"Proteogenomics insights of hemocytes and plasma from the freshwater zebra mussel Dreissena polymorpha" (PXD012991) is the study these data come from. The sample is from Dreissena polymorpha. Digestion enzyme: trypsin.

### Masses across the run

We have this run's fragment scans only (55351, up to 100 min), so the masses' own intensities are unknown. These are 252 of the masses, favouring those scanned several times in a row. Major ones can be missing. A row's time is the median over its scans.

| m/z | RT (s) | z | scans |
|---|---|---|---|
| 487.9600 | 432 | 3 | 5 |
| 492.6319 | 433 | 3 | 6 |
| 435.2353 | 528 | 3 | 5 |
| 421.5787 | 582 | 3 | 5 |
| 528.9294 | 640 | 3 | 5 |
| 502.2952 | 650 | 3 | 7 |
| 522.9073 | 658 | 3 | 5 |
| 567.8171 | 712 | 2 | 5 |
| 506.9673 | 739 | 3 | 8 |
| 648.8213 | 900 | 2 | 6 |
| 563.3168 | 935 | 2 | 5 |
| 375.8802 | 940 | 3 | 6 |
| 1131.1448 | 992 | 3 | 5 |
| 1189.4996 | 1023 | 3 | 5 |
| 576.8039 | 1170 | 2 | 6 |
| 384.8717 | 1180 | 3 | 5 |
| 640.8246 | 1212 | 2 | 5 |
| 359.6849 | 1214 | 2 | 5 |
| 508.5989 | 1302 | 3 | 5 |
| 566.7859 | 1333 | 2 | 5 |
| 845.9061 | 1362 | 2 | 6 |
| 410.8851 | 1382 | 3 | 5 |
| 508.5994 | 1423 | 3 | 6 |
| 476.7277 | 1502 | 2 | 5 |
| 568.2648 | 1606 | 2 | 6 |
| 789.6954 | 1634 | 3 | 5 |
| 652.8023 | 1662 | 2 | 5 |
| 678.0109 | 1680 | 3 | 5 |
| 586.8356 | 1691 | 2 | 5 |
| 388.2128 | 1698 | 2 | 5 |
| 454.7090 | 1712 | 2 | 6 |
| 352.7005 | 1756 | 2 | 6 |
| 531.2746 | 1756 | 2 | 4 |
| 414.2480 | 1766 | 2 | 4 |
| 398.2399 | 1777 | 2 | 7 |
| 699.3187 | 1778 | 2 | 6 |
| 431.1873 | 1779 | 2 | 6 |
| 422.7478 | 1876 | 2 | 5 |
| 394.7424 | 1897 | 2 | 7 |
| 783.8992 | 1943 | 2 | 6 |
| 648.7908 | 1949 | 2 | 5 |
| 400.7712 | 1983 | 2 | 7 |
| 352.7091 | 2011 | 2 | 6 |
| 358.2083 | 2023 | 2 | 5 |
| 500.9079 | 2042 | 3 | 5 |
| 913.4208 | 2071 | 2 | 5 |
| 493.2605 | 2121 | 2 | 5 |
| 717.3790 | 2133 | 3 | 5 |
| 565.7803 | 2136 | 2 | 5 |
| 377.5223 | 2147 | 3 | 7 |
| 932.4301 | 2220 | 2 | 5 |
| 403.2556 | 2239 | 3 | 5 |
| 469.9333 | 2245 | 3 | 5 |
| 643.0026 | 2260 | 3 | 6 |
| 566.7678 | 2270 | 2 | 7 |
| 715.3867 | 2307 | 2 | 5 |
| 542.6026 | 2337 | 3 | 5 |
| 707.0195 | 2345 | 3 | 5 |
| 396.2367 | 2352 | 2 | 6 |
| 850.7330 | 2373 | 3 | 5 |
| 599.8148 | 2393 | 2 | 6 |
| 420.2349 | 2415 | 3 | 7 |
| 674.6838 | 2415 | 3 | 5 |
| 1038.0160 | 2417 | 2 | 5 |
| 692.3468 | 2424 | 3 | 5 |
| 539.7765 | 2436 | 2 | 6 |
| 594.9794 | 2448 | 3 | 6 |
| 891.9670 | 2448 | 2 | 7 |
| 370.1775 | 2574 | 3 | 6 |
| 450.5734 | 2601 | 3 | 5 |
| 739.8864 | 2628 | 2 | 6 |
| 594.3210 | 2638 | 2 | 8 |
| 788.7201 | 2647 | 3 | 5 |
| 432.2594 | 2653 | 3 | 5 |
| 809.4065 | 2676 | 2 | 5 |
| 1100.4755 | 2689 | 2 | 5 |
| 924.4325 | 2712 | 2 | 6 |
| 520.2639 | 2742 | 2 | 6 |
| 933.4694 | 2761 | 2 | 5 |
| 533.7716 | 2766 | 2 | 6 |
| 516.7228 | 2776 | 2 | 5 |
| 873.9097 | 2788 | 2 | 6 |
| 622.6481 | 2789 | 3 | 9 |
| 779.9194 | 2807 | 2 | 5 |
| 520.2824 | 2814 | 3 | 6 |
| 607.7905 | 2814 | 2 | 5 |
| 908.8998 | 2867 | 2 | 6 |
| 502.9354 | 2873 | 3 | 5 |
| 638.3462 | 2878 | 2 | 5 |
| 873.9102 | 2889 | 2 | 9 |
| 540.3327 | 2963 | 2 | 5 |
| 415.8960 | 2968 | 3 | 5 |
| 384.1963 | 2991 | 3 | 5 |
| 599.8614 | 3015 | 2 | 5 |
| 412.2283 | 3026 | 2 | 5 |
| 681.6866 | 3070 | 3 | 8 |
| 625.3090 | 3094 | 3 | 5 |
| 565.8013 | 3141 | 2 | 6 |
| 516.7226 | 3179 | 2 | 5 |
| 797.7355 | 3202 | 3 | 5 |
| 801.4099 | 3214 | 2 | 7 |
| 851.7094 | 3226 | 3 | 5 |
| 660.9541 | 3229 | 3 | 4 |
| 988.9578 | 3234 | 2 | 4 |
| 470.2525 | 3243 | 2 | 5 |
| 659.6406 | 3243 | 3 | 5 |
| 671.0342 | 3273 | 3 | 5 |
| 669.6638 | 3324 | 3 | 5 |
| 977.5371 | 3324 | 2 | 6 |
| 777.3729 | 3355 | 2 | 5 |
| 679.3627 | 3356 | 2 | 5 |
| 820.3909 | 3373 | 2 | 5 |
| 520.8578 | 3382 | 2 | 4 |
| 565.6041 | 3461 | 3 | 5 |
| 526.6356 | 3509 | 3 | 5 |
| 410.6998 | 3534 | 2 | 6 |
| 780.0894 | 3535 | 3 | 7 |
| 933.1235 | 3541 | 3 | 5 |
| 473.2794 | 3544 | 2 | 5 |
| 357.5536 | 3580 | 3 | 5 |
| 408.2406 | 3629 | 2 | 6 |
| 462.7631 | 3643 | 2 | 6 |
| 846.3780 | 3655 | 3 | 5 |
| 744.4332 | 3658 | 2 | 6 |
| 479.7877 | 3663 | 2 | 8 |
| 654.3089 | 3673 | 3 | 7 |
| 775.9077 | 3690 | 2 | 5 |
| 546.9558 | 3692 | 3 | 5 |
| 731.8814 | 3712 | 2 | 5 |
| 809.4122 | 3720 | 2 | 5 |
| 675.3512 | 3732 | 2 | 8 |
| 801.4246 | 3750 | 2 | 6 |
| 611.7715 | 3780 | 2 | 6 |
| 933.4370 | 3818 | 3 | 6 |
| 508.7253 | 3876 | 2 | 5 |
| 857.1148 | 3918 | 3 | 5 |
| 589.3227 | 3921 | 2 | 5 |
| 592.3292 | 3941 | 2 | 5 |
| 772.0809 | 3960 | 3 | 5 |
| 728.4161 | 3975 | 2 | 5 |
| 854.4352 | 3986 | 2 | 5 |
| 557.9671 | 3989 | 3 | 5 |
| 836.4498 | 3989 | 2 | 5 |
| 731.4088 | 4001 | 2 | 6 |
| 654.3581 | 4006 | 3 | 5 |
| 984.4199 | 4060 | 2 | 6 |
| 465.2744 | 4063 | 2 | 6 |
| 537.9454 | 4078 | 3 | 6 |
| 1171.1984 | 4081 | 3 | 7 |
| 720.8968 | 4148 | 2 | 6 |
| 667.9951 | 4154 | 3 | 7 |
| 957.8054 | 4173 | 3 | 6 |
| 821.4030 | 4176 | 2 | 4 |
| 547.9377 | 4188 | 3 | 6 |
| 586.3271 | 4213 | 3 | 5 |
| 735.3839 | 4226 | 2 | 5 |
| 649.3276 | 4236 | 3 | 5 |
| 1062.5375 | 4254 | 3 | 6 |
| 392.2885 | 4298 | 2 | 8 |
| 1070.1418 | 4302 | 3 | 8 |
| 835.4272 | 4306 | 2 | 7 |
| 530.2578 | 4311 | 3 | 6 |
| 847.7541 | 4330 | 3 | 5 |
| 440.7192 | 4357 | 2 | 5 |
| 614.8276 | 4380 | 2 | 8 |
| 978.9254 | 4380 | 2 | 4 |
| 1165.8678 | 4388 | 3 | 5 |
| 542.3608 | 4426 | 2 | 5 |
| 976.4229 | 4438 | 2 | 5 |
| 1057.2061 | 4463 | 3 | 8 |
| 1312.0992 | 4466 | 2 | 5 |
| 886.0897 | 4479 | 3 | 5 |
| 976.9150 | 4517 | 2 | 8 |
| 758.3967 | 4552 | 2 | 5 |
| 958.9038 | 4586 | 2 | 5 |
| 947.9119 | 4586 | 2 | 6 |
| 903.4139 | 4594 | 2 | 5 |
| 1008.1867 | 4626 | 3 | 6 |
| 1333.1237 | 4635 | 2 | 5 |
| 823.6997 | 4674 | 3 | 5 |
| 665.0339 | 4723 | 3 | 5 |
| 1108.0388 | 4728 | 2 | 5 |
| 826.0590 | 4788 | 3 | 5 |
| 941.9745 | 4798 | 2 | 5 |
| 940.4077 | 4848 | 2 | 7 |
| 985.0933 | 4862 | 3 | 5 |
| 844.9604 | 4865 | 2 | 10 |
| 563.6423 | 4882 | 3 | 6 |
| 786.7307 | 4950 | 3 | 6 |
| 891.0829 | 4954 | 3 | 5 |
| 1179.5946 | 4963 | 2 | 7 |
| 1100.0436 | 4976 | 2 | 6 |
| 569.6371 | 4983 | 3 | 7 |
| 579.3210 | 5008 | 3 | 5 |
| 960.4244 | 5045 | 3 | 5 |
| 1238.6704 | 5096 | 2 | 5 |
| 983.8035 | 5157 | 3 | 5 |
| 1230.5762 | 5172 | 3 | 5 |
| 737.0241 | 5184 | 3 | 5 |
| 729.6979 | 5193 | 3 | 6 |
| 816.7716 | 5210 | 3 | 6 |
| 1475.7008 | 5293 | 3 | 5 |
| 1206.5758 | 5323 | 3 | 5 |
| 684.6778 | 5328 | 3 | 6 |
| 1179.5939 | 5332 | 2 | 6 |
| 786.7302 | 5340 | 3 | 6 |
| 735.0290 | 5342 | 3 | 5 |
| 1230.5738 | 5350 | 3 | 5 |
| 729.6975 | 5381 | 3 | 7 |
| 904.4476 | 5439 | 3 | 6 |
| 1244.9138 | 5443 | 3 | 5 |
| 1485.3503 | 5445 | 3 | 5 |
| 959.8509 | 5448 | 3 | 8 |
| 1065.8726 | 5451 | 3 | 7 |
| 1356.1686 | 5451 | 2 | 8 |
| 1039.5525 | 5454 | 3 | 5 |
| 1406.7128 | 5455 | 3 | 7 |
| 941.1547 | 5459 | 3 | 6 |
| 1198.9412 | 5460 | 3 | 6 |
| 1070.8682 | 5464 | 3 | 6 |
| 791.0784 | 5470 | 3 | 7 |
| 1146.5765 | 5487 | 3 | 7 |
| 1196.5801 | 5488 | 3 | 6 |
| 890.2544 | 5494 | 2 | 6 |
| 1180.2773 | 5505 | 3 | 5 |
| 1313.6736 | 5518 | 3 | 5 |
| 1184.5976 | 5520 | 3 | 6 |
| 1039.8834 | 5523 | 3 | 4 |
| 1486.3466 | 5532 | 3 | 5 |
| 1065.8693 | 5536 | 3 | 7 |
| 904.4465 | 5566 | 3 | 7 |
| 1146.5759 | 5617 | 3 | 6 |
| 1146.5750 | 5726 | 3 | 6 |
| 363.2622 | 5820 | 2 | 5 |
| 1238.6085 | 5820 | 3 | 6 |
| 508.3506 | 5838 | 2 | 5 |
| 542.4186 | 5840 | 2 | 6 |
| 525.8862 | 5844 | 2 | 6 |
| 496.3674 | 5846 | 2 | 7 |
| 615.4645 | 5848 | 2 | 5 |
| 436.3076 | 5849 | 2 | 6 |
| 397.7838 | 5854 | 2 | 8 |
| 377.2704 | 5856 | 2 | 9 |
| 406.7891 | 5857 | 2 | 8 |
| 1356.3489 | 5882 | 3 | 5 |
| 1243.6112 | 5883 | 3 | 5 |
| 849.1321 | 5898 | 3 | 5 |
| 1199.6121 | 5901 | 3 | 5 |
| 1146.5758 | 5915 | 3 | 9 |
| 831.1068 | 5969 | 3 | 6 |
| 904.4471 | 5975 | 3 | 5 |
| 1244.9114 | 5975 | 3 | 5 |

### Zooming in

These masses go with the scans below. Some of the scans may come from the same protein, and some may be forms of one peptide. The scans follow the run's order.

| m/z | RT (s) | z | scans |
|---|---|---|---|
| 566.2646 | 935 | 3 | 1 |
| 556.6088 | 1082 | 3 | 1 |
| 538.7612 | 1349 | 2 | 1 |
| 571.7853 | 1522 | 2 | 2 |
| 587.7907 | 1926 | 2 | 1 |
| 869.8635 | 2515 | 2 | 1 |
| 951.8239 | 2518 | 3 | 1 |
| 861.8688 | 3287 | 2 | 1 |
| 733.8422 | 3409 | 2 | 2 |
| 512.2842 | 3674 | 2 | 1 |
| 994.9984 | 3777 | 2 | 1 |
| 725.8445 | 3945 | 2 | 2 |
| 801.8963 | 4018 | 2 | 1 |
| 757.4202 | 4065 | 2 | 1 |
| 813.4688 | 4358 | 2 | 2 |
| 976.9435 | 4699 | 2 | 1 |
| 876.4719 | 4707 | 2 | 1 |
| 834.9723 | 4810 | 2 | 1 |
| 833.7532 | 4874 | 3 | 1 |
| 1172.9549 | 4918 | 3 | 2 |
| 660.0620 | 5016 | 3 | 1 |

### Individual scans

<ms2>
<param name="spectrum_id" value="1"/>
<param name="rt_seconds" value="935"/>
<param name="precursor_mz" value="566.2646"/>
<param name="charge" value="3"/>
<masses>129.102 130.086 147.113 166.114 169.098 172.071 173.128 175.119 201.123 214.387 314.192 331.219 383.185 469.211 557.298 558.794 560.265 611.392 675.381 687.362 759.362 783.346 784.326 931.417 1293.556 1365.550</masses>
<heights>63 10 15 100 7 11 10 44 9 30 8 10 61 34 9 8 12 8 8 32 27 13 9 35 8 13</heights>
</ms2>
Top hit: ISTGREDGDSTMDRR via the M+1 peak
Match confidence: 90%
Peak annotations: y2++ (166.114) | a2 (173.128) | y1 (175.119) | b2 (201.123) | y2-NH3 (314.192) | y2 (331.219) | y6++ (383.185) | y8++ (469.211) | y4-NH3 (560.265) | b7 (759.362) | b9 (931.417) | b13 (1365.550)

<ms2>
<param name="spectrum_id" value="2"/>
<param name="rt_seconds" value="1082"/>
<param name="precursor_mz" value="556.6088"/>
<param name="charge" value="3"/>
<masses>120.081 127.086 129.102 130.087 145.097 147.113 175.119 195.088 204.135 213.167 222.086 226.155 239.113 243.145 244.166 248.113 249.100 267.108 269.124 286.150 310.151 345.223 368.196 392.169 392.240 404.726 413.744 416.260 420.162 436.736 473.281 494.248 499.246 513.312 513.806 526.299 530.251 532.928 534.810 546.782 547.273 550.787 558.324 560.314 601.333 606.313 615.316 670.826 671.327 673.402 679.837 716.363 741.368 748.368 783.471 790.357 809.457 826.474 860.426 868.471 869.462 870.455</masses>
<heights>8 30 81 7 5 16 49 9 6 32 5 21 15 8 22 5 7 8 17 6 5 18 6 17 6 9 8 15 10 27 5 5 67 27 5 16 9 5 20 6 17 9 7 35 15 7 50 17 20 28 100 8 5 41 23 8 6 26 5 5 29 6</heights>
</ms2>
Top hit: ATHEEIDRGNEIQR
Match confidence: 99%
Peak annotations: a2 (145.097) | y1 (175.119) | y2-NH3 (286.150) | b3 (310.151) | y3 (416.260) | y7++ (436.736) | y8++ (494.248) | y12+++ (499.246) | y13+++ (532.928) | y9++ (550.787) | y10-H2O++ (606.313) | y10++ (615.316) | y11-H2O++ (670.826) | y11-NH3++ (671.327) | y11++ (679.837) | y6 (716.363) | y12++ (748.368)

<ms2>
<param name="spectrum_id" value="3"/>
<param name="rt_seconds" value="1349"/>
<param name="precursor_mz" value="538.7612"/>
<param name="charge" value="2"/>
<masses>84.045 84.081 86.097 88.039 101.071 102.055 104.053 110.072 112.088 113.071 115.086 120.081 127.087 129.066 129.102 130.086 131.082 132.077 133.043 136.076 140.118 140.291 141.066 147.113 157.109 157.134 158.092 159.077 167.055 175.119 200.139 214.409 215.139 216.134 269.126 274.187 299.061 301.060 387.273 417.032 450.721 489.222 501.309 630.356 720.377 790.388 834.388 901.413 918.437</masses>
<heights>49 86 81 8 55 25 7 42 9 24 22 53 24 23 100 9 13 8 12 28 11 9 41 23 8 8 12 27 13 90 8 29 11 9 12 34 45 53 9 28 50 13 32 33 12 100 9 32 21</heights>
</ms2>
Top hit: GTQC[+57.0215]ENIVR
Match confidence: 99%
Peak annotations: immonium E-H2O (84.045) | immonium L/I (86.097) | immonium Q (101.071) | immonium E (102.055) | immonium R-NH3 (112.088) | a2 (131.082) | immonium C(cam) (133.043) | b2-H2O (141.066) | y1-H2O (157.109) | y1-NH3 (158.092) | b2 (159.077) | y1 (175.119) | b3-H2O (269.126) | y2 (274.187) | y3 (387.273) | y7-H2O++ (450.721) | y4 (501.309) | y5 (630.356) | y6 (790.388) | y7-NH3 (901.413) | y7 (918.437)

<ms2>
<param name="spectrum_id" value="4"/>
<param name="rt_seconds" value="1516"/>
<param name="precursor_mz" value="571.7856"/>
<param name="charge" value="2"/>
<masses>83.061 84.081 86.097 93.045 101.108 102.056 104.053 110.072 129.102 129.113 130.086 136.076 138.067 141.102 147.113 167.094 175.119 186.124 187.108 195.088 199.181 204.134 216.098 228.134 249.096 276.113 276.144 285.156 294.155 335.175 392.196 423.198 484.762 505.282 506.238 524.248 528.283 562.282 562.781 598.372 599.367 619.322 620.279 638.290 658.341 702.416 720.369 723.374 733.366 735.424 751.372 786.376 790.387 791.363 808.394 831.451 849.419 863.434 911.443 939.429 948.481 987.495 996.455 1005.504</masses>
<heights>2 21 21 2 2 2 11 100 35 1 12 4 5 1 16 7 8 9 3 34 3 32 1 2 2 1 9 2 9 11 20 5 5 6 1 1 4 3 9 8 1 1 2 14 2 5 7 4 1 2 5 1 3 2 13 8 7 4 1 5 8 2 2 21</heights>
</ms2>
Top hit: HGVETNLGMGK
Match confidence: 99%
Peak annotations: immonium K-NH3 (84.081) | immonium L/I (86.097) | immonium K (101.108) | immonium E (102.056) | immonium M (104.053) | immonium H (110.072) | y1-H2O (129.102) | y1-NH3 (130.086) | y1 (147.113) | a2 (167.094) | y2-H2O (186.124) | y2-NH3 (187.108) | b2 (195.088) | y2 (204.134) | int. TN (216.098) | int. NL (228.134) | b3-H2O (276.144) | int. NLG (285.156) | b3 (294.155) | y3 (335.175) | y4 (392.196) | b4 (423.198) | y5 (505.282) | b5-H2O (506.238) | b5 (524.248) | precursor-H2O++ (562.781) | y6 (619.322) | b6-H2O (620.279) | b6 (638.290) | y7 (720.369) | a7 (723.374) | b7-H2O (733.366) | b7 (751.372) | b8-H2O (790.387) | b8-NH3 (791.363) | b8 (808.394) | y8 (849.419) | a9 (911.443) | b9 (939.429) | y9 (948.481) | y10-H2O (987.495) | b10 (996.455) | y10 (1005.504)

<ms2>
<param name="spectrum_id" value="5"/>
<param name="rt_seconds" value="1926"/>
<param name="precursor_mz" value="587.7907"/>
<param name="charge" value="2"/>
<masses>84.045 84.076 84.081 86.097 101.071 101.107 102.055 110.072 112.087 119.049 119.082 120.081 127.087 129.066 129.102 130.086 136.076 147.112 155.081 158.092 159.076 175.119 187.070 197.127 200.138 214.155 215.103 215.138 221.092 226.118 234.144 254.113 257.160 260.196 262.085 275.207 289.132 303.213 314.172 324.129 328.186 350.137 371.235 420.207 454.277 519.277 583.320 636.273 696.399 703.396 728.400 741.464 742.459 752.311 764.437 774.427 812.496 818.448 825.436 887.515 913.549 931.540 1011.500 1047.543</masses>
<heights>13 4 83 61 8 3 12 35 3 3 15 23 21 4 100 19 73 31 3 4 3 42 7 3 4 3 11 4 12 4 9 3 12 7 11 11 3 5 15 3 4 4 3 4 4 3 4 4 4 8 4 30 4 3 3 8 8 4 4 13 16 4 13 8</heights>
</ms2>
Top hit: YGEEIEGHIK
Match confidence: 99%
Peak annotations: immonium E-H2O (84.045) | immonium K-NH3 (84.081) | immonium L/I (86.097) | immonium K (101.107) | immonium E (102.055) | immonium H (110.072) | y1-H2O (129.102) | y1-NH3 (130.086) | immonium Y (136.076) | y1 (147.112) | b2 (221.092) | y2 (260.196) | int. EGH (324.129) | b3 (350.137) | y4 (454.277) | y5 (583.320) | y6 (696.399) | y7 (825.436) | y9 (1011.500)
Probably mixed in: KC[+57.0215]LAAIVGESK, charge 2, m/z 588.33; its peaks: y2 (234.144) | b2 (289.132) | y4 (420.207) | y5 (519.277) | y7 (703.396) | y9 (887.515) | y10 (1047.543)

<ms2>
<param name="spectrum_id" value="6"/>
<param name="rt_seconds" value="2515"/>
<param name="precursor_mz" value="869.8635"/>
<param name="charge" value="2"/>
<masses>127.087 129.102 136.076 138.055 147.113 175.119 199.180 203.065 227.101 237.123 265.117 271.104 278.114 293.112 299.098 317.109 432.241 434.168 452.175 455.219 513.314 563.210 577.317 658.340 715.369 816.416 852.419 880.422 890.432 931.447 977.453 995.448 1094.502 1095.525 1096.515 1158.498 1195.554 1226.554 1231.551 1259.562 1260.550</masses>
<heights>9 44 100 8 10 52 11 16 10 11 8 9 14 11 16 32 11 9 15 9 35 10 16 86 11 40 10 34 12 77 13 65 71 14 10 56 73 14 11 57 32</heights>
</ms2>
Top hit: SDGGYTYDTSDM[+15.9949]AAIR
Match confidence: 99%
Peak annotations: immonium Y (136.076) | y1 (175.119) | b2 (203.065) | int. YT-CO (237.123) | int. YT (265.117) | int. GGY (278.114) | b4-H2O (299.098) | b4 (317.109) | y5-CH4SO (513.314) | b6-H2O (563.210) | y5 (577.317) | y7-CH4SO (715.369) | y8 (880.422) | y9-CH4SO (931.447) | y9 (995.448) | y10 (1158.498) | y11-CH4SO (1195.554) | y11 (1259.562)

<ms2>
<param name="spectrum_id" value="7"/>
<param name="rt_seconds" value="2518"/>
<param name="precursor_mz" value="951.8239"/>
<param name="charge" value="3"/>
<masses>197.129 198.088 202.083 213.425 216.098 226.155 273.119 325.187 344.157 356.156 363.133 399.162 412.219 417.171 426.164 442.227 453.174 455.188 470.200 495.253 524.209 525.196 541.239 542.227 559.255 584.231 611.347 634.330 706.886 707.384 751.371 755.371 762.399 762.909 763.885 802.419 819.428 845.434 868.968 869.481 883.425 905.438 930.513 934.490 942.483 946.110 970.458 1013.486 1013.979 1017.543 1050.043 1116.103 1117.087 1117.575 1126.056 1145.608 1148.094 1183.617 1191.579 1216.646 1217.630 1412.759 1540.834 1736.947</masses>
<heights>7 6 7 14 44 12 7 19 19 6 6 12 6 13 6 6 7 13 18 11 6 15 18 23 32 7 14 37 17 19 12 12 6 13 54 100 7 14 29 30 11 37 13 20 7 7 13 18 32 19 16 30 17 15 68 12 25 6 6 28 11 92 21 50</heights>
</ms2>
Top hit: NTNSAAPVSQM[+15.9949]PVQPVAQSKPAPGFGTR
Match confidence: 90%
Peak annotations: int. PV (197.129) | b2-H2O (198.088) | int. NS (202.083) | b2 (216.098) | int. KP (226.155) | int. NSA (273.119) | int. PVQ (325.187) | int. NSAA (344.157) | int. SQM[+15.9949] (363.133) | b4-H2O (399.162) | int. PVSQ (412.219) | b4 (417.171) | b5-H2O (470.200) | b6-H2O (541.239) | b6-NH3 (542.227) | b6 (559.255) | int. PVAQSK (611.347) | y6 (634.330) | y14++ (706.886) | y14++ isotope (707.384) | b8 (755.371) | y15-NH3++ (762.399) | y8 (802.419) | y17++ (868.968) | y9 (930.513) | y18++ (942.483) | b10 (970.458) | y10 (1017.543) | y20++ (1050.043) | y22-CH4SO++ (1116.103) | y11 (1145.608) | y22++ (1148.094) | y23++ (1183.617) | y12 (1216.646) | y14 (1412.759) | y15 (1540.834) | y17 (1736.947)

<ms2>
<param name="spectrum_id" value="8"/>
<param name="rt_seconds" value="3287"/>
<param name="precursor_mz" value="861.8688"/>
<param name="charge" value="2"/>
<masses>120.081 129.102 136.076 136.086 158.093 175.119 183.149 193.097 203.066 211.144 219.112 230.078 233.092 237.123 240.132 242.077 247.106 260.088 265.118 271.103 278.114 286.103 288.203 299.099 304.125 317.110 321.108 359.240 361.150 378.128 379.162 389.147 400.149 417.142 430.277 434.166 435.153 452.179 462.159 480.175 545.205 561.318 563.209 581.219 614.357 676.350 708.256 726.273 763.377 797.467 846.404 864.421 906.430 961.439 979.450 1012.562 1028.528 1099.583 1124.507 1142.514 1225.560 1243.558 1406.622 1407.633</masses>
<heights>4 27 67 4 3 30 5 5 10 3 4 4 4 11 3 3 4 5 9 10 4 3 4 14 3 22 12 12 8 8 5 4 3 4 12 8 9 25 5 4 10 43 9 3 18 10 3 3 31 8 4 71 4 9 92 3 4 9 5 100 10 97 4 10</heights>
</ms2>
Relative to scan 6, this peptide measures about 15.99 Da lighter. The peaks in common include scan 6's b2, b4 and y1. Shifted by that mass: that scan's y5 to 561.318, y8 to 864.421, y9 to 979.450, y10 to 1142.514, y11 to 1243.558.
Top hit: SDGGYTYDTSDMAAIR
Match confidence: 99%
Peak annotations: immonium Y (136.076) | y1-NH3 (158.093) | y1 (175.119) | b2 (203.066) | int. DGG (230.078) | int. YT-CO (237.123) | b3-H2O (242.077) | int. YT-H2O (247.106) | b3 (260.088) | int. YT (265.118) | int. GGY (278.114) | y2 (288.203) | b4-H2O (299.099) | b4 (317.110) | y3 (359.240) | int. GGYT (379.162) | int. DMAA (389.147) | y4 (430.277) | int. TSDM (435.153) | a5 (452.179) | b5-H2O (462.159) | b5 (480.175) | y5 (561.318) | b6-H2O (563.209) | b6 (581.219) | y6 (676.350) | b7-H2O (726.273) | y7 (763.377) | y8 (864.421) | y9-H2O (961.439) | y9 (979.450) | y10-H2O (1124.507) | y10 (1142.514) | y11-H2O (1225.560) | y11 (1243.558) | y12 (1406.622)

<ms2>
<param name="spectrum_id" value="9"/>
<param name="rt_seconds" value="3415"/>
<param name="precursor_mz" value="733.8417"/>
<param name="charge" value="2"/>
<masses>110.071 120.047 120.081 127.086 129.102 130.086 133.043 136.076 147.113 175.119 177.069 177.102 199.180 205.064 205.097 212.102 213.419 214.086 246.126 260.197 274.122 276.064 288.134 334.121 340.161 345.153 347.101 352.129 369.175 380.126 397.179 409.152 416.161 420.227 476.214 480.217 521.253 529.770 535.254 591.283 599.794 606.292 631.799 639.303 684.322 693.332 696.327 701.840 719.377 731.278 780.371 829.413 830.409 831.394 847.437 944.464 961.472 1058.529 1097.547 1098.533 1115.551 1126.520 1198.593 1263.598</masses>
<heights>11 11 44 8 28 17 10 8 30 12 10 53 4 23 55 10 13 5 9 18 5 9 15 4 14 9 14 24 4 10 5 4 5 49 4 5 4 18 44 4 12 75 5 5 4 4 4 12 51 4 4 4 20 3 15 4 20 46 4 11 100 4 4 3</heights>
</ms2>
Top hit: GFM[+15.9949]GPNQLADC[+57.0215]LK
Match confidence: 99%
Peak annotations: immonium F (120.081) | y1-H2O (129.102) | y1-NH3 (130.086) | immonium C(cam) (133.043) | y1 (147.113) | int. M[+15.9949]G-CO (177.069) | a2 (177.102) | int. M[+15.9949]G (205.064) | b2 (205.097) | int. PN (212.102) | int. C[+57.0215]L-CO (246.126) | y2 (260.197) | int. C[+57.0215]L (274.122) | int. DC[+57.0215] (276.064) | b3-CH4SO (288.134) | b3-H2O (334.121) | int. PNQ (340.161) | b4-CH4SO (345.153) | int. ADC[+57.0215] (347.101) | b3 (352.129) | b4 (409.152) | int. M[+15.9949]GPN (416.161) | y3 (420.227) | y9-NH3++ (521.253) | y9++ (529.770) | y4 (535.254) | y11-CH4SO++ (599.794) | y5 (606.292) | y11++ (631.799) | y12-H2O++ (696.327) | precursor-CH4SO++ (701.840) | y6 (719.377) | b7-NH3 (731.278) | y7-H2O (829.413) | y7-NH3 (830.409) | y7 (847.437) | y8 (961.472) | y9 (1058.529) | y10-H2O (1097.547) | y10-NH3 (1098.533) | y10 (1115.551) | y11-CH4SO (1198.593)

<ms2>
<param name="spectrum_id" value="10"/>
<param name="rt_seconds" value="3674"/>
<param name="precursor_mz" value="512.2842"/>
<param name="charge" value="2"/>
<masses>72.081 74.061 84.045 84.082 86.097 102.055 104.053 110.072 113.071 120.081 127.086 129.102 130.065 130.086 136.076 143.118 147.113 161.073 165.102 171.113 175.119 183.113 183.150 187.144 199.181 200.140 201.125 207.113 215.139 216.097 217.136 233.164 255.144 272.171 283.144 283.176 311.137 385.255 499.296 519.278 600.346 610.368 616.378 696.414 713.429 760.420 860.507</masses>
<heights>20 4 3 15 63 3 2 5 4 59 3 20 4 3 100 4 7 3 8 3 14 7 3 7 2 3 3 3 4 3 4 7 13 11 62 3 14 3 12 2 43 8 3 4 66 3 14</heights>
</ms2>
Top hit: YFLTNLPR
Match confidence: 99%
Peak annotations: immonium T (74.061) | immonium L/I (86.097) | immonium F (120.081) | immonium Y (136.076) | y1 (175.119) | int. LT-CO (187.144) | int. LT (215.139) | int. TN (216.097) | y2-NH3 (255.144) | y2 (272.171) | a2 (283.144) | b2 (311.137) | y3 (385.255) | y4 (499.296) | y5 (600.346) | y6 (713.429) | y7 (860.507)

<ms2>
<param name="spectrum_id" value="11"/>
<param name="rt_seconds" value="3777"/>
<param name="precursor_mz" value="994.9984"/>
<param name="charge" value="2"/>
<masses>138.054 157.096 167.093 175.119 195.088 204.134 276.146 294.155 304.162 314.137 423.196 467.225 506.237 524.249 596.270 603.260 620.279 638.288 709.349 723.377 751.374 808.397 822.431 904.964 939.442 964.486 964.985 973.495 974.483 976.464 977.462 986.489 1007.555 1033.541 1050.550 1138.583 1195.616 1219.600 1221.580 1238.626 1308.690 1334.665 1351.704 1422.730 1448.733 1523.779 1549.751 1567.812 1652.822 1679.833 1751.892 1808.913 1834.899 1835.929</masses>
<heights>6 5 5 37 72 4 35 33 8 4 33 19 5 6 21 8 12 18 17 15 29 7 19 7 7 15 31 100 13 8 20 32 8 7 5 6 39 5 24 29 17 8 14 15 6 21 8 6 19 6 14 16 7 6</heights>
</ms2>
Against scan 4, the neutral mass is about 846.43 Da heavier. Recurring here: scan 4's b2, b3, b4, b5, b6, b7, b8 and b9. Shifted by that mass: that scan's y2 to 1050.550 (y8 here), y4 to 1238.626 (y10 here), y5 to 1351.704 (y11 here).
Top hit: HGVETNLGMGK[+43.0058]LIEYER
Match confidence: 85%
Peak annotations: int. GV (157.096) | a2 (167.093) | y1 (175.119) | b2 (195.088) | b3-H2O (276.146) | b3 (294.155) | y2 (304.162) | b4 (423.196) | y3 (467.225) | b5-H2O (506.237) | b5 (524.249) | y4 (596.270) | b6-H2O (620.279) | b6 (638.288) | y5 (709.349) | a7 (723.377) | b7 (751.374) | b8 (808.397) | y6 (822.431) | b9 (939.442) | precursor-NH3++ (986.489) | y8-NH3 (1033.541) | y8 (1050.550) | y10-NH3 (1221.580) | y10 (1238.626) | y11-NH3 (1334.665) | y11 (1351.704) | y12-NH3 (1448.733) | y13-NH3 (1549.751) | y16-NH3 (1834.899)

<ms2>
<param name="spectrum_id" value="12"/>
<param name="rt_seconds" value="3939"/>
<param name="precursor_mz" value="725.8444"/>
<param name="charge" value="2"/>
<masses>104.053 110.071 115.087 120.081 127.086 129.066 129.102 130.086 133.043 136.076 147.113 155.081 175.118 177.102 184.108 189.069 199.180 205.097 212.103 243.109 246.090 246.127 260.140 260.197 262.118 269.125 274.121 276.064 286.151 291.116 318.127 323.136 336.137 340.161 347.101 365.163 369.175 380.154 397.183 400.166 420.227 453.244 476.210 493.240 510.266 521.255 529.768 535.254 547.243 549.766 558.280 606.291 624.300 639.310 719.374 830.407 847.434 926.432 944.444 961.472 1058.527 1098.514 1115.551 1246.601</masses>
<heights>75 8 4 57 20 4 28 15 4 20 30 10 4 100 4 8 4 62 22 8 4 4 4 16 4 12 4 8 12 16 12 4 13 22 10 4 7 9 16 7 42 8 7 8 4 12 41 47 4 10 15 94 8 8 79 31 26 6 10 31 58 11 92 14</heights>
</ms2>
Compared with scan 9, the neutral mass is about 15.99 Da lighter. The peaks in common include scan 9's y4, y5, y6, y7, y8, y9, y9++ and y10. Moved by the same mass: that scan's b3 to 336.137.
Top hit: GFMGPNQLADC[+57.0215]LK
Match confidence: 99%
Peak annotations: immonium M (104.053) | immonium F (120.081) | int. GP-CO (127.086) | y1-H2O (129.102) | y1-NH3 (130.086) | immonium C(cam) (133.043) | y1 (147.113) | int. GP (155.081) | a2 (177.102) | int. PN-CO (184.108) | int. MG (189.069) | b2 (205.097) | int. PN (212.103) | int. NQ (243.109) | int. C[+57.0215]L-CO (246.127) | y2 (260.197) | int. GPN (269.125) | int. C[+57.0215]L (274.121) | int. DC[+57.0215] (276.064) | b3-H2O (318.127) | b3 (336.137) | int. PNQ (340.161) | int. ADC[+57.0215] (347.101) | int. GPNQ (397.183) | int. MGPN (400.166) | y3 (420.227) | int. PNQL (453.244) | y9-NH3++ (521.255) | y9++ (529.768) | y4 (535.254) | y10-NH3++ (549.766) | y10++ (558.280) | y5 (606.291) | int. PNQLAD (639.310) | y6 (719.374) | y7-NH3 (830.407) | y7 (847.434) | y8-NH3 (944.444) | y8 (961.472) | y9 (1058.527) | y10-NH3 (1098.514) | y10 (1115.551) | y11 (1246.601)

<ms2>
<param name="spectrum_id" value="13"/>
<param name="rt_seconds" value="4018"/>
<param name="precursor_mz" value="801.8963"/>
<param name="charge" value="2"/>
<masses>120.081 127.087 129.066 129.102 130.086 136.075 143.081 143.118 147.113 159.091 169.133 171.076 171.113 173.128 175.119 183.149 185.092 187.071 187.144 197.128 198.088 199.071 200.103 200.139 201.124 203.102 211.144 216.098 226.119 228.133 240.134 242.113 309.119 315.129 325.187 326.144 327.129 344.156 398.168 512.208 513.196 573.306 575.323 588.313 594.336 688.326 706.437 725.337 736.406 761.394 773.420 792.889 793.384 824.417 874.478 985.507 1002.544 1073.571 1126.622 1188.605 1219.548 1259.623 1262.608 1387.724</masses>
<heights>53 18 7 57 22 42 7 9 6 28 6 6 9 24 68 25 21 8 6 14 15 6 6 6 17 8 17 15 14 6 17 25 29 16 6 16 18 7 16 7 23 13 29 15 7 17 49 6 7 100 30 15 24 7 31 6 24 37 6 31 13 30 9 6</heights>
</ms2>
Top hit: QSQADAQLPNLFDR
Match confidence: 99%
Peak annotations: immonium F (120.081) | y1 (175.119) | int. LP-CO (183.149) | int. AD (187.071) | b2-H2O (198.088) | b2-NH3 (199.071) | int. QA (200.103) | int. NL-CO (200.139) | int. LP (211.144) | b2 (216.098) | int. NL (228.133) | int. QAD (315.129) | int. LPN (325.187) | b3-H2O (326.144) | b3-NH3 (327.129) | b3 (344.156) | b4-NH3 (398.168) | b5-H2O (512.208) | b5-NH3 (513.196) | y6 (761.394) | precursor-H2O++ (792.889) | precursor-NH3++ (793.384) | y7 (874.478) | y8-NH3 (985.507) | y8 (1002.544) | y9 (1073.571) | y10 (1188.605)

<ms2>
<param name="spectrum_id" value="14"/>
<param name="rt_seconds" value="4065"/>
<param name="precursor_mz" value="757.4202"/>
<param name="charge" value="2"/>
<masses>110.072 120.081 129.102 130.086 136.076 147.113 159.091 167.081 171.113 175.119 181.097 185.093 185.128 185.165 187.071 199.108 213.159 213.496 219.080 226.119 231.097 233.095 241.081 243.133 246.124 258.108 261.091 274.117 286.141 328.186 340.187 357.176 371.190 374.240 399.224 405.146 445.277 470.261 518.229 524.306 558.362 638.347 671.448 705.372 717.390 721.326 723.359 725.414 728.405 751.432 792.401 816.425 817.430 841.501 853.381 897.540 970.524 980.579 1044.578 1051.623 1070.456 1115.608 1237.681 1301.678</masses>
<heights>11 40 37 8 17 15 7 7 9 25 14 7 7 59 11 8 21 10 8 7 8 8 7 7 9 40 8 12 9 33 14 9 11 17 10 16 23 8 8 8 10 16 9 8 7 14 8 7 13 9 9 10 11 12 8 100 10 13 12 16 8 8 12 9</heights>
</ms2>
Top hit: LVDAAM[+15.9949]PELLANIK
Match confidence: 99%
Peak annotations: y1-H2O (129.102) | y1-NH3 (130.086) | y1 (147.113) | a2 (185.165) | b2 (213.159) | int. DAA (258.108) | int. VDA (286.141) | b3 (328.186) | int. PEL (340.187) | int. VDAA (357.176) | y3 (374.240) | b4 (399.224) | int. DAAM[+15.9949] (405.146) | y4 (445.277) | b5 (470.261) | int. PELLA (524.306) | y5 (558.362) | int. PELLAN (638.347) | y6 (671.448) | y8 (897.540) | y9-CH4SO (980.579) | y9 (1044.578) | y10 (1115.608) | y12-CH4SO (1237.681) | y12 (1301.678)

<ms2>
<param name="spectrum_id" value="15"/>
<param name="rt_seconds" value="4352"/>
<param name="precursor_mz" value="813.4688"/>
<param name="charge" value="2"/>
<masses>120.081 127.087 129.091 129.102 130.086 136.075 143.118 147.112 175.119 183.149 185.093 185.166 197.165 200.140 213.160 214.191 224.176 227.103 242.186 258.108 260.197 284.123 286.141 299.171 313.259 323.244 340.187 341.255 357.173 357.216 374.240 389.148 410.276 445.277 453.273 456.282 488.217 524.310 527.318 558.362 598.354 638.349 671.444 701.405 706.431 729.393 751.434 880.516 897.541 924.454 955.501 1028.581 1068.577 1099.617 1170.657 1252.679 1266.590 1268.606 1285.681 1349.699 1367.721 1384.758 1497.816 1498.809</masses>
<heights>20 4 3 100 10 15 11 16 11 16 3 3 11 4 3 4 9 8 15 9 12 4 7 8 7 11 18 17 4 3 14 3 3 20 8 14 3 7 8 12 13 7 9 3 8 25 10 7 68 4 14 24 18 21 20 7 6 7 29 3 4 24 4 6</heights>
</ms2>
Compared with scan 14, the neutral mass is about 112.10 Da heavier. The peaks in common include scan 14's y1, y3, y4, y5, y6 and y8.
Top hit: KLVDAAMPELLANIK
Match confidence: 99%
Peak annotations: y1-H2O (129.102) | y1-NH3 (130.086) | y1 (147.112) | int. LV-CO (185.166) | int. LV (213.160) | a2 (214.191) | b2-H2O (224.176) | int. PE (227.103) | b2 (242.186) | int. DAA (258.108) | y2 (260.197) | int. VDA (286.141) | int. LAN (299.171) | a3 (313.259) | b3-H2O (323.244) | int. PEL (340.187) | b3 (341.255) | y3-NH3 (357.216) | y3 (374.240) | int. DAAM (389.148) | y4 (445.277) | int. PELL (453.273) | b4 (456.282) | int. PELLA (524.310) | b5 (527.318) | y5 (558.362) | b6 (598.354) | int. PELLAN (638.349) | y6 (671.444) | a7 (701.405) | b7 (729.393) | y8-NH3 (880.516) | y8 (897.541) | b9 (955.501) | y9 (1028.581) | b10 (1068.577) | y10 (1099.617) | y11 (1170.657) | y12 (1285.681) | y13-NH3 (1367.721) | y13 (1384.758)

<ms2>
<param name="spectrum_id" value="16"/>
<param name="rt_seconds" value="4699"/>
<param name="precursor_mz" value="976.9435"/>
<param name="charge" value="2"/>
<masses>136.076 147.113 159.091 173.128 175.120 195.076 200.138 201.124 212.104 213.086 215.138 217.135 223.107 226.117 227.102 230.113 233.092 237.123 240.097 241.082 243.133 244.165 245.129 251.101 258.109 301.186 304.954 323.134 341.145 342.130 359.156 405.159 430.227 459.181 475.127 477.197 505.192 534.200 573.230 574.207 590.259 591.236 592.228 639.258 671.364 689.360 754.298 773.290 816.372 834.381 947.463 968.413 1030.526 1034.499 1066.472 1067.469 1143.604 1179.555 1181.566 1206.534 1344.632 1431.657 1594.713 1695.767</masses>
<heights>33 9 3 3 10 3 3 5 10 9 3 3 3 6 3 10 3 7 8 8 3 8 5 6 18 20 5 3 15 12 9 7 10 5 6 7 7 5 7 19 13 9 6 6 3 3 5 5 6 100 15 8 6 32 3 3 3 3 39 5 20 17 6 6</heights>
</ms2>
Top hit: QETYSYFSLPFC[+57.0215]EGPK
Match confidence: 99%
Peak annotations: immonium Y (136.076) | y1 (147.113) | int. SL-CO (173.128) | int. SL (201.124) | int. PF-CO (217.135) | int. YS-CO (223.107) | a2 (230.113) | int. YS-H2O (233.092) | b2-H2O (240.097) | b2-NH3 (241.082) | y2 (244.165) | int. PF (245.129) | int. YS (251.101) | b2 (258.109) | y3 (301.186) | b3-H2O (341.145) | b3-NH3 (342.130) | b3 (359.156) | int. PFC[+57.0215] (405.159) | y4 (430.227) | b4-NH3 (505.192) | int. PFC[+57.0215]E (534.200) | y5-NH3 (573.230) | y5 (590.259) | b5-H2O (591.236) | b5-NH3 (592.228) | b6-H2O (754.298) | y7-H2O (816.372) | y7 (834.381) | y8 (947.463) | y9 (1034.499) | y10 (1181.566) | y11 (1344.632) | y12 (1431.657) | y13 (1594.713) | y14 (1695.767)

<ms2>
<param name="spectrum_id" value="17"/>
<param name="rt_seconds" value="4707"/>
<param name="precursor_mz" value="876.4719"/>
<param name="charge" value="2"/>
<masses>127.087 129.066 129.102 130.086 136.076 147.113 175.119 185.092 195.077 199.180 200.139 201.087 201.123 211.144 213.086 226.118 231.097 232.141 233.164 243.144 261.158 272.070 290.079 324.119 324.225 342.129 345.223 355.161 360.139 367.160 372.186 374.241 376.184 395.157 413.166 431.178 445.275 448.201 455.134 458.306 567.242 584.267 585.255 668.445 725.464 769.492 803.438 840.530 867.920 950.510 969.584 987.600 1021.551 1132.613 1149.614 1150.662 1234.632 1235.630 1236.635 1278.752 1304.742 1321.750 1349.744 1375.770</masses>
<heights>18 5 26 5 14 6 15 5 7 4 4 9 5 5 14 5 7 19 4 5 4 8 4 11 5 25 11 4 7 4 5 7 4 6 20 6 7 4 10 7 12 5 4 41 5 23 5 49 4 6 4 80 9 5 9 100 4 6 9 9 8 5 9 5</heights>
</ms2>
Top hit: ETEAK[+43.0058]YFATPILLGR
Match confidence: 90%
Peak annotations: immonium Y (136.076) | y1 (175.119) | int. EA (201.087) | int. PI (211.144) | b2-H2O (213.086) | b2 (231.097) | y2 (232.141) | int. AK[+43.0058] (243.144) | int. PIL (324.225) | b3-H2O (342.129) | y3 (345.223) | b3 (360.139) | int. EAK[+43.0058] (372.186) | b4-H2O (413.166) | b4 (431.178) | y4 (458.306) | b5-H2O (584.267) | b5-NH3 (585.255) | y6 (668.445) | y7 (769.492) | y14-NH3++ (803.438) | y8 (840.530) | y9-H2O (969.584) | y9 (987.600) | y10 (1150.662) | y11-NH3 (1304.742) | y12-NH3 (1375.770)

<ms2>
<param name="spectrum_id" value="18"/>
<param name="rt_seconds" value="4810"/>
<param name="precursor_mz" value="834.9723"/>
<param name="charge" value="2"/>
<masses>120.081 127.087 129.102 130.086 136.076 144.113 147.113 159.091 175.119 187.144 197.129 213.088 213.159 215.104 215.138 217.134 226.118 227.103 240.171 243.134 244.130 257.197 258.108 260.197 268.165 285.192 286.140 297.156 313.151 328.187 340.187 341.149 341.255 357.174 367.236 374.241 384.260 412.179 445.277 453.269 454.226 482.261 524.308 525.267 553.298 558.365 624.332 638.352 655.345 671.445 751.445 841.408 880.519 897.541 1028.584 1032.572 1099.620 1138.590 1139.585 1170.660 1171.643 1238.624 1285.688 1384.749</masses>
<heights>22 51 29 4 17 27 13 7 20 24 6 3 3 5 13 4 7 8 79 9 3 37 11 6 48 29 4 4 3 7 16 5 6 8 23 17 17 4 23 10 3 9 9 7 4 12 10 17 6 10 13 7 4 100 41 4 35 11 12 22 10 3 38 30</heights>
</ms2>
Against scan 15, this peptide measures about 43.01 Da heavier. Shared peaks include that scan's y5, y6, y8, y9, y10, y11, y12 and y13. Shifted by that mass: scan 15's b2 to 285.192, b3 to 384.260.
Top hit: K[+43.0058]LVDAAMPELLANIK
Match confidence: 90%
Peak annotations: y1-H2O (129.102) | y1-NH3 (130.086) | a1 (144.113) | y1 (147.113) | int. LV (213.159) | int. VD (215.104) | int. EL-CO (215.138) | int. PE (227.103) | int. EL (243.134) | a2 (257.197) | int. DAA (258.108) | y2 (260.197) | b2-NH3 (268.165) | b2 (285.192) | int. VDA (286.140) | int. LVD (328.187) | int. PEL (340.187) | b3-NH3 (367.236) | y3 (374.241) | b3 (384.260) | y4 (445.277) | int. PELL (453.269) | b4-NH3 (482.261) | int. PELLA (524.308) | b5-NH3 (553.298) | y5 (558.365) | b6-NH3 (624.332) | int. PELLAN (638.352) | y6 (671.445) | y8-NH3 (880.519) | y8 (897.541) | y9 (1028.584) | y10 (1099.620) | y11 (1170.660) | y12 (1285.688) | y13 (1384.749)

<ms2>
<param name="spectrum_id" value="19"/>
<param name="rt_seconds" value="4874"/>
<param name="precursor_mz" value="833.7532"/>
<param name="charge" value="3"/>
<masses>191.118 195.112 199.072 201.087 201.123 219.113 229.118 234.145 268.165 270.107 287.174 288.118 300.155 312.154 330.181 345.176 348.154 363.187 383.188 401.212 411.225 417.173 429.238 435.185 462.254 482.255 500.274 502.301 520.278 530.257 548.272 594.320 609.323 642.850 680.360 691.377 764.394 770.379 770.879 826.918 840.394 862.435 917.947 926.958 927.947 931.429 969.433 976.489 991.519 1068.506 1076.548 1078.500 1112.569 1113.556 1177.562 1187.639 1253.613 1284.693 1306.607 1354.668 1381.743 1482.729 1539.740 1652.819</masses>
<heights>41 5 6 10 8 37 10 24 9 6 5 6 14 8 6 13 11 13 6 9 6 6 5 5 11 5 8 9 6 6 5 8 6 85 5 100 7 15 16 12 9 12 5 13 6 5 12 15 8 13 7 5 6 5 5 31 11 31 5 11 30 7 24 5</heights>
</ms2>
Top hit: FAESLVEAIGGATGKVEC[+57.0215]AFVESK
Match confidence: 99%
Peak annotations: a2 (191.118) | int. AE (201.087) | int. SL (201.123) | b2 (219.113) | int. VE (229.118) | y2 (234.145) | int. AES-H2O (270.107) | int. AES (288.118) | int. VEA (300.155) | y3-H2O (345.176) | b3 (348.154) | y3 (363.187) | b4-H2O (417.173) | b4 (435.185) | y4 (462.254) | a5 (520.278) | b5-H2O (530.257) | b5 (548.272) | y5 (609.323) | y6 (680.360) | y15++ (770.379) | y15++ isotope (770.879) | y16++ (826.918) | y7 (840.394) | y17++ (862.435) | y18-H2O++ (917.947) | y18++ (926.958) | y8 (969.433) | y19++ (976.489) | y9 (1068.506) | y21++ (1076.548) | y11 (1253.613) | y12 (1354.668) | y14 (1482.729) | y15 (1539.740) | y16 (1652.819)
Probably mixed in: ATIPPPVNIFDEVVR, charge 2, m/z 833.96; its peaks: y4 (502.301) | y6 (764.394) | y8 (991.519) | y10 (1187.639) | y11 (1284.693) | y12 (1381.743)

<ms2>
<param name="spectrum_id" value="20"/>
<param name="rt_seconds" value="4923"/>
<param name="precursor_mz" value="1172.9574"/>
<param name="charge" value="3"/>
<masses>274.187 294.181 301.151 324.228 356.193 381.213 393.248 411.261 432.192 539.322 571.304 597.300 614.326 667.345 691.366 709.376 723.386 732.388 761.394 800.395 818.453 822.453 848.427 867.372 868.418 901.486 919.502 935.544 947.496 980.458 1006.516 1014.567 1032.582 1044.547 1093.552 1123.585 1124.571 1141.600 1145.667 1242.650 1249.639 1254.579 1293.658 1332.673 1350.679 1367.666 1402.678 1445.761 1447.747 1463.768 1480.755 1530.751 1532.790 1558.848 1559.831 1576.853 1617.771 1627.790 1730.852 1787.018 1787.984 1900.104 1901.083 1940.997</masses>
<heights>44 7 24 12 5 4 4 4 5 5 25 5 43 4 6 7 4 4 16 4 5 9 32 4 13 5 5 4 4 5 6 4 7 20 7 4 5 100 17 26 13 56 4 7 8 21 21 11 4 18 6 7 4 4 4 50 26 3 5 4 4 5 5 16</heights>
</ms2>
Top hit: SVNMPIIGGHSGVTIIPLISQC[+57.0215]TPPVSFPQDVR
Match confidence: 90%
Peak annotations: y2 (274.187) | int. PPV (294.181) | b3 (301.151) | int. PII (324.228) | int. PPVS (381.213) | int. PLIS (411.261) | b4 (432.192) | int. PLISQ (539.322) | y10++ (571.304) | y5-NH3 (597.300) | y5 (614.326) | b15-H2O++ (723.386) | b15++ (732.388) | y6 (761.394) | y7 (848.427) | y8 (947.496) | b10 (1006.516) | y9 (1044.547) | b11 (1093.552) | y10-H2O (1123.585) | y10-NH3 (1124.571) | y10 (1141.600) | y11 (1242.650) | b13 (1249.639) | b14-H2O (1332.673) | b14 (1350.679) | y12 (1402.678) | b15-H2O (1445.761) | b15 (1463.768) | y13 (1530.751) | b16-H2O (1558.848) | b16-NH3 (1559.831) | b16 (1576.853) | y14 (1617.771) | y15 (1730.852) | y17 (1940.997)

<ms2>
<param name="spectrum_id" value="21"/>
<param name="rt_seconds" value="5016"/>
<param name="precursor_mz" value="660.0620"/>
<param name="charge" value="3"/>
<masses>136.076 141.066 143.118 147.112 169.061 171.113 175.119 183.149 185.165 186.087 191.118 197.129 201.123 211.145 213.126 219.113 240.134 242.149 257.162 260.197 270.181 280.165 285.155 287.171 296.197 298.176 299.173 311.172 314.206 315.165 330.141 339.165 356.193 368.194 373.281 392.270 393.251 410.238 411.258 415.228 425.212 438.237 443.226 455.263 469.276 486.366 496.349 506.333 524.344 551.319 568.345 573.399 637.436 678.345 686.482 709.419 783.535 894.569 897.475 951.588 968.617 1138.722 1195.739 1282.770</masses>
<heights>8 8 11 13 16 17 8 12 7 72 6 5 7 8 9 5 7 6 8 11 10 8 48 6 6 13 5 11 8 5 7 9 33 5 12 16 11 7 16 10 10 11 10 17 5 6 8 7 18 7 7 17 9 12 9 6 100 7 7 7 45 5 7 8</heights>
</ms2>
Top hit: ANVAVLGASGGIGQPLSLLLK
Match confidence: 99%
Peak annotations: int. VA-CO (143.118) | y1 (147.112) | b2-NH3 (169.061) | int. VA (171.113) | int. PL-CO (183.149) | b2 (186.087) | int. LS (201.123) | int. PL (211.145) | int. LGA (242.149) | a3 (257.162) | y2 (260.197) | int. VAV (270.181) | int. PLS-H2O (280.165) | b3 (285.155) | int. LSL-H2O (296.197) | int. PLS (298.176) | int. IGQ (299.173) | int. LSL (314.206) | int. SGGI (315.165) | b4-NH3 (339.165) | b4 (356.193) | y3 (373.281) | y7++ (392.270) | int. PLSL (411.258) | b5-NH3 (438.237) | b5 (455.263) | y4 (486.366) | int. PLSLL (524.344) | b6-NH3 (551.319) | b6 (568.345) | y5 (573.399) | y6 (686.482) | y7 (783.535) | y8-NH3 (894.569) | b11 (897.475) | y9-NH3 (951.588) | y9 (968.617) | y11 (1138.722) | y12 (1195.739) | y13 (1282.770)

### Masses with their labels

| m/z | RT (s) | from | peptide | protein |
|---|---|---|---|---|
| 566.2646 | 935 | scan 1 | ISTGREDGDSTMDRR via the M+1 peak | Ras GTPase-activating protein-binding protein 2 (A0A9D4LUI1) |
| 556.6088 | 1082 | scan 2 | ATHEEIDRGNEIQR | C2 DOCK-type domain-containing protein (A0A9D4QZI0) |
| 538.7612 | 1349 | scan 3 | GTQC[+57.0215]ENIVR | UMP-CMP kinase (A0A9D4BMS1) |
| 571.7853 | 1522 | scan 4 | HGVETNLGMGK | Malate dehydrogenase (A0A9D4S426) |
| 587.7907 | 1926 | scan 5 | YGEEIEGHIK | UMP-CMP kinase (A0A9D4BMS1) |
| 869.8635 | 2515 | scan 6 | SDGGYTYDTSDM[+15.9949]AAIR | arginine--tRNA ligase (A0A9D4K7R2) |
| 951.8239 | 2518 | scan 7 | NTNSAAPVSQM[+15.9949]PVQPVAQSKPAPGFGTR | Ras GTPase-activating protein-binding protein 2 (A0A9D4LUI1) |
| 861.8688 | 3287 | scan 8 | SDGGYTYDTSDMAAIR | arginine--tRNA ligase (A0A9D4K7R2) |
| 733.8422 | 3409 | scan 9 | GFM[+15.9949]GPNQLADC[+57.0215]LK | Malate dehydrogenase (A0A9D4S426) |
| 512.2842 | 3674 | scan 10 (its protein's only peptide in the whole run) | YFLTNLPR | Uncharacterized protein (A0A9D4LR08) (rests on one peptide) |
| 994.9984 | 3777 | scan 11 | HGVETNLGMGK[+43.0058]LIEYER | Malate dehydrogenase (A0A9D4S426) |
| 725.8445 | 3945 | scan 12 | GFMGPNQLADC[+57.0215]LK | Malate dehydrogenase (A0A9D4S426) |
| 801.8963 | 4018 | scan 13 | QSQADAQLPNLFDR | C2 DOCK-type domain-containing protein (A0A9D4QZI0) |
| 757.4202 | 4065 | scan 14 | LVDAAM[+15.9949]PELLANIK | Malate dehydrogenase (A0A9D4S426) |
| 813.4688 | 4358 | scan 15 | KLVDAAMPELLANIK | Malate dehydrogenase (A0A9D4S426) |
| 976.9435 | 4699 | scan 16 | QETYSYFSLPFC[+57.0215]EGPK | Transmembrane 9 superfamily member (A0A9D4LTG3) |
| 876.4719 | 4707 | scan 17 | ETEAK[+43.0058]YFATPILLGR | Malate dehydrogenase (A0A9D4S426) |
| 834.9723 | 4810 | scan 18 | K[+43.0058]LVDAAMPELLANIK | Malate dehydrogenase (A0A9D4S426) |
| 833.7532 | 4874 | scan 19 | FAESLVEAIGGATGKVEC[+57.0215]AFVESK | Malate dehydrogenase (A0A9D4S426) |
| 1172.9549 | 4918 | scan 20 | SVNMPIIGGHSGVTIIPLISQC[+57.0215]TPPVSFPQDVR | Malate dehydrogenase (A0A9D4S426) |
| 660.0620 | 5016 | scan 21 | ANVAVLGASGGIGQPLSLLLK | Malate dehydrogenase (A0A9D4S426) |

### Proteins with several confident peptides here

- Scans 1 and 7: 2 peptides of Ras GTPase-activating protein-binding protein 2 (DPMN_027039, A0A9D4LUI1). These scans cover residues 255-282 and 313-327 of its 471 residues.
- Scans 2 and 13: 2 peptides of C2 DOCK-type domain-containing protein (DPMN_091728, A0A9D4QZI0). These scans cover residues 192-219 of its 1270 residues.
- Scans 3 and 5: 2 peptides of UMP-CMP kinase (DPMN_073872, A0A9D4BMS1). These scans cover residues 18-26 and 50-59 of its 193 residues.
- Scans 4, 9, 11, 12, 14, 15, 17, 18, 19, 20 and 21: 9 peptides of Malate dehydrogenase (DPMN_015917, A0A9D4S426). These scans cover residues 25-45, 79-91, 191-223 and 258-328 of its 337 residues.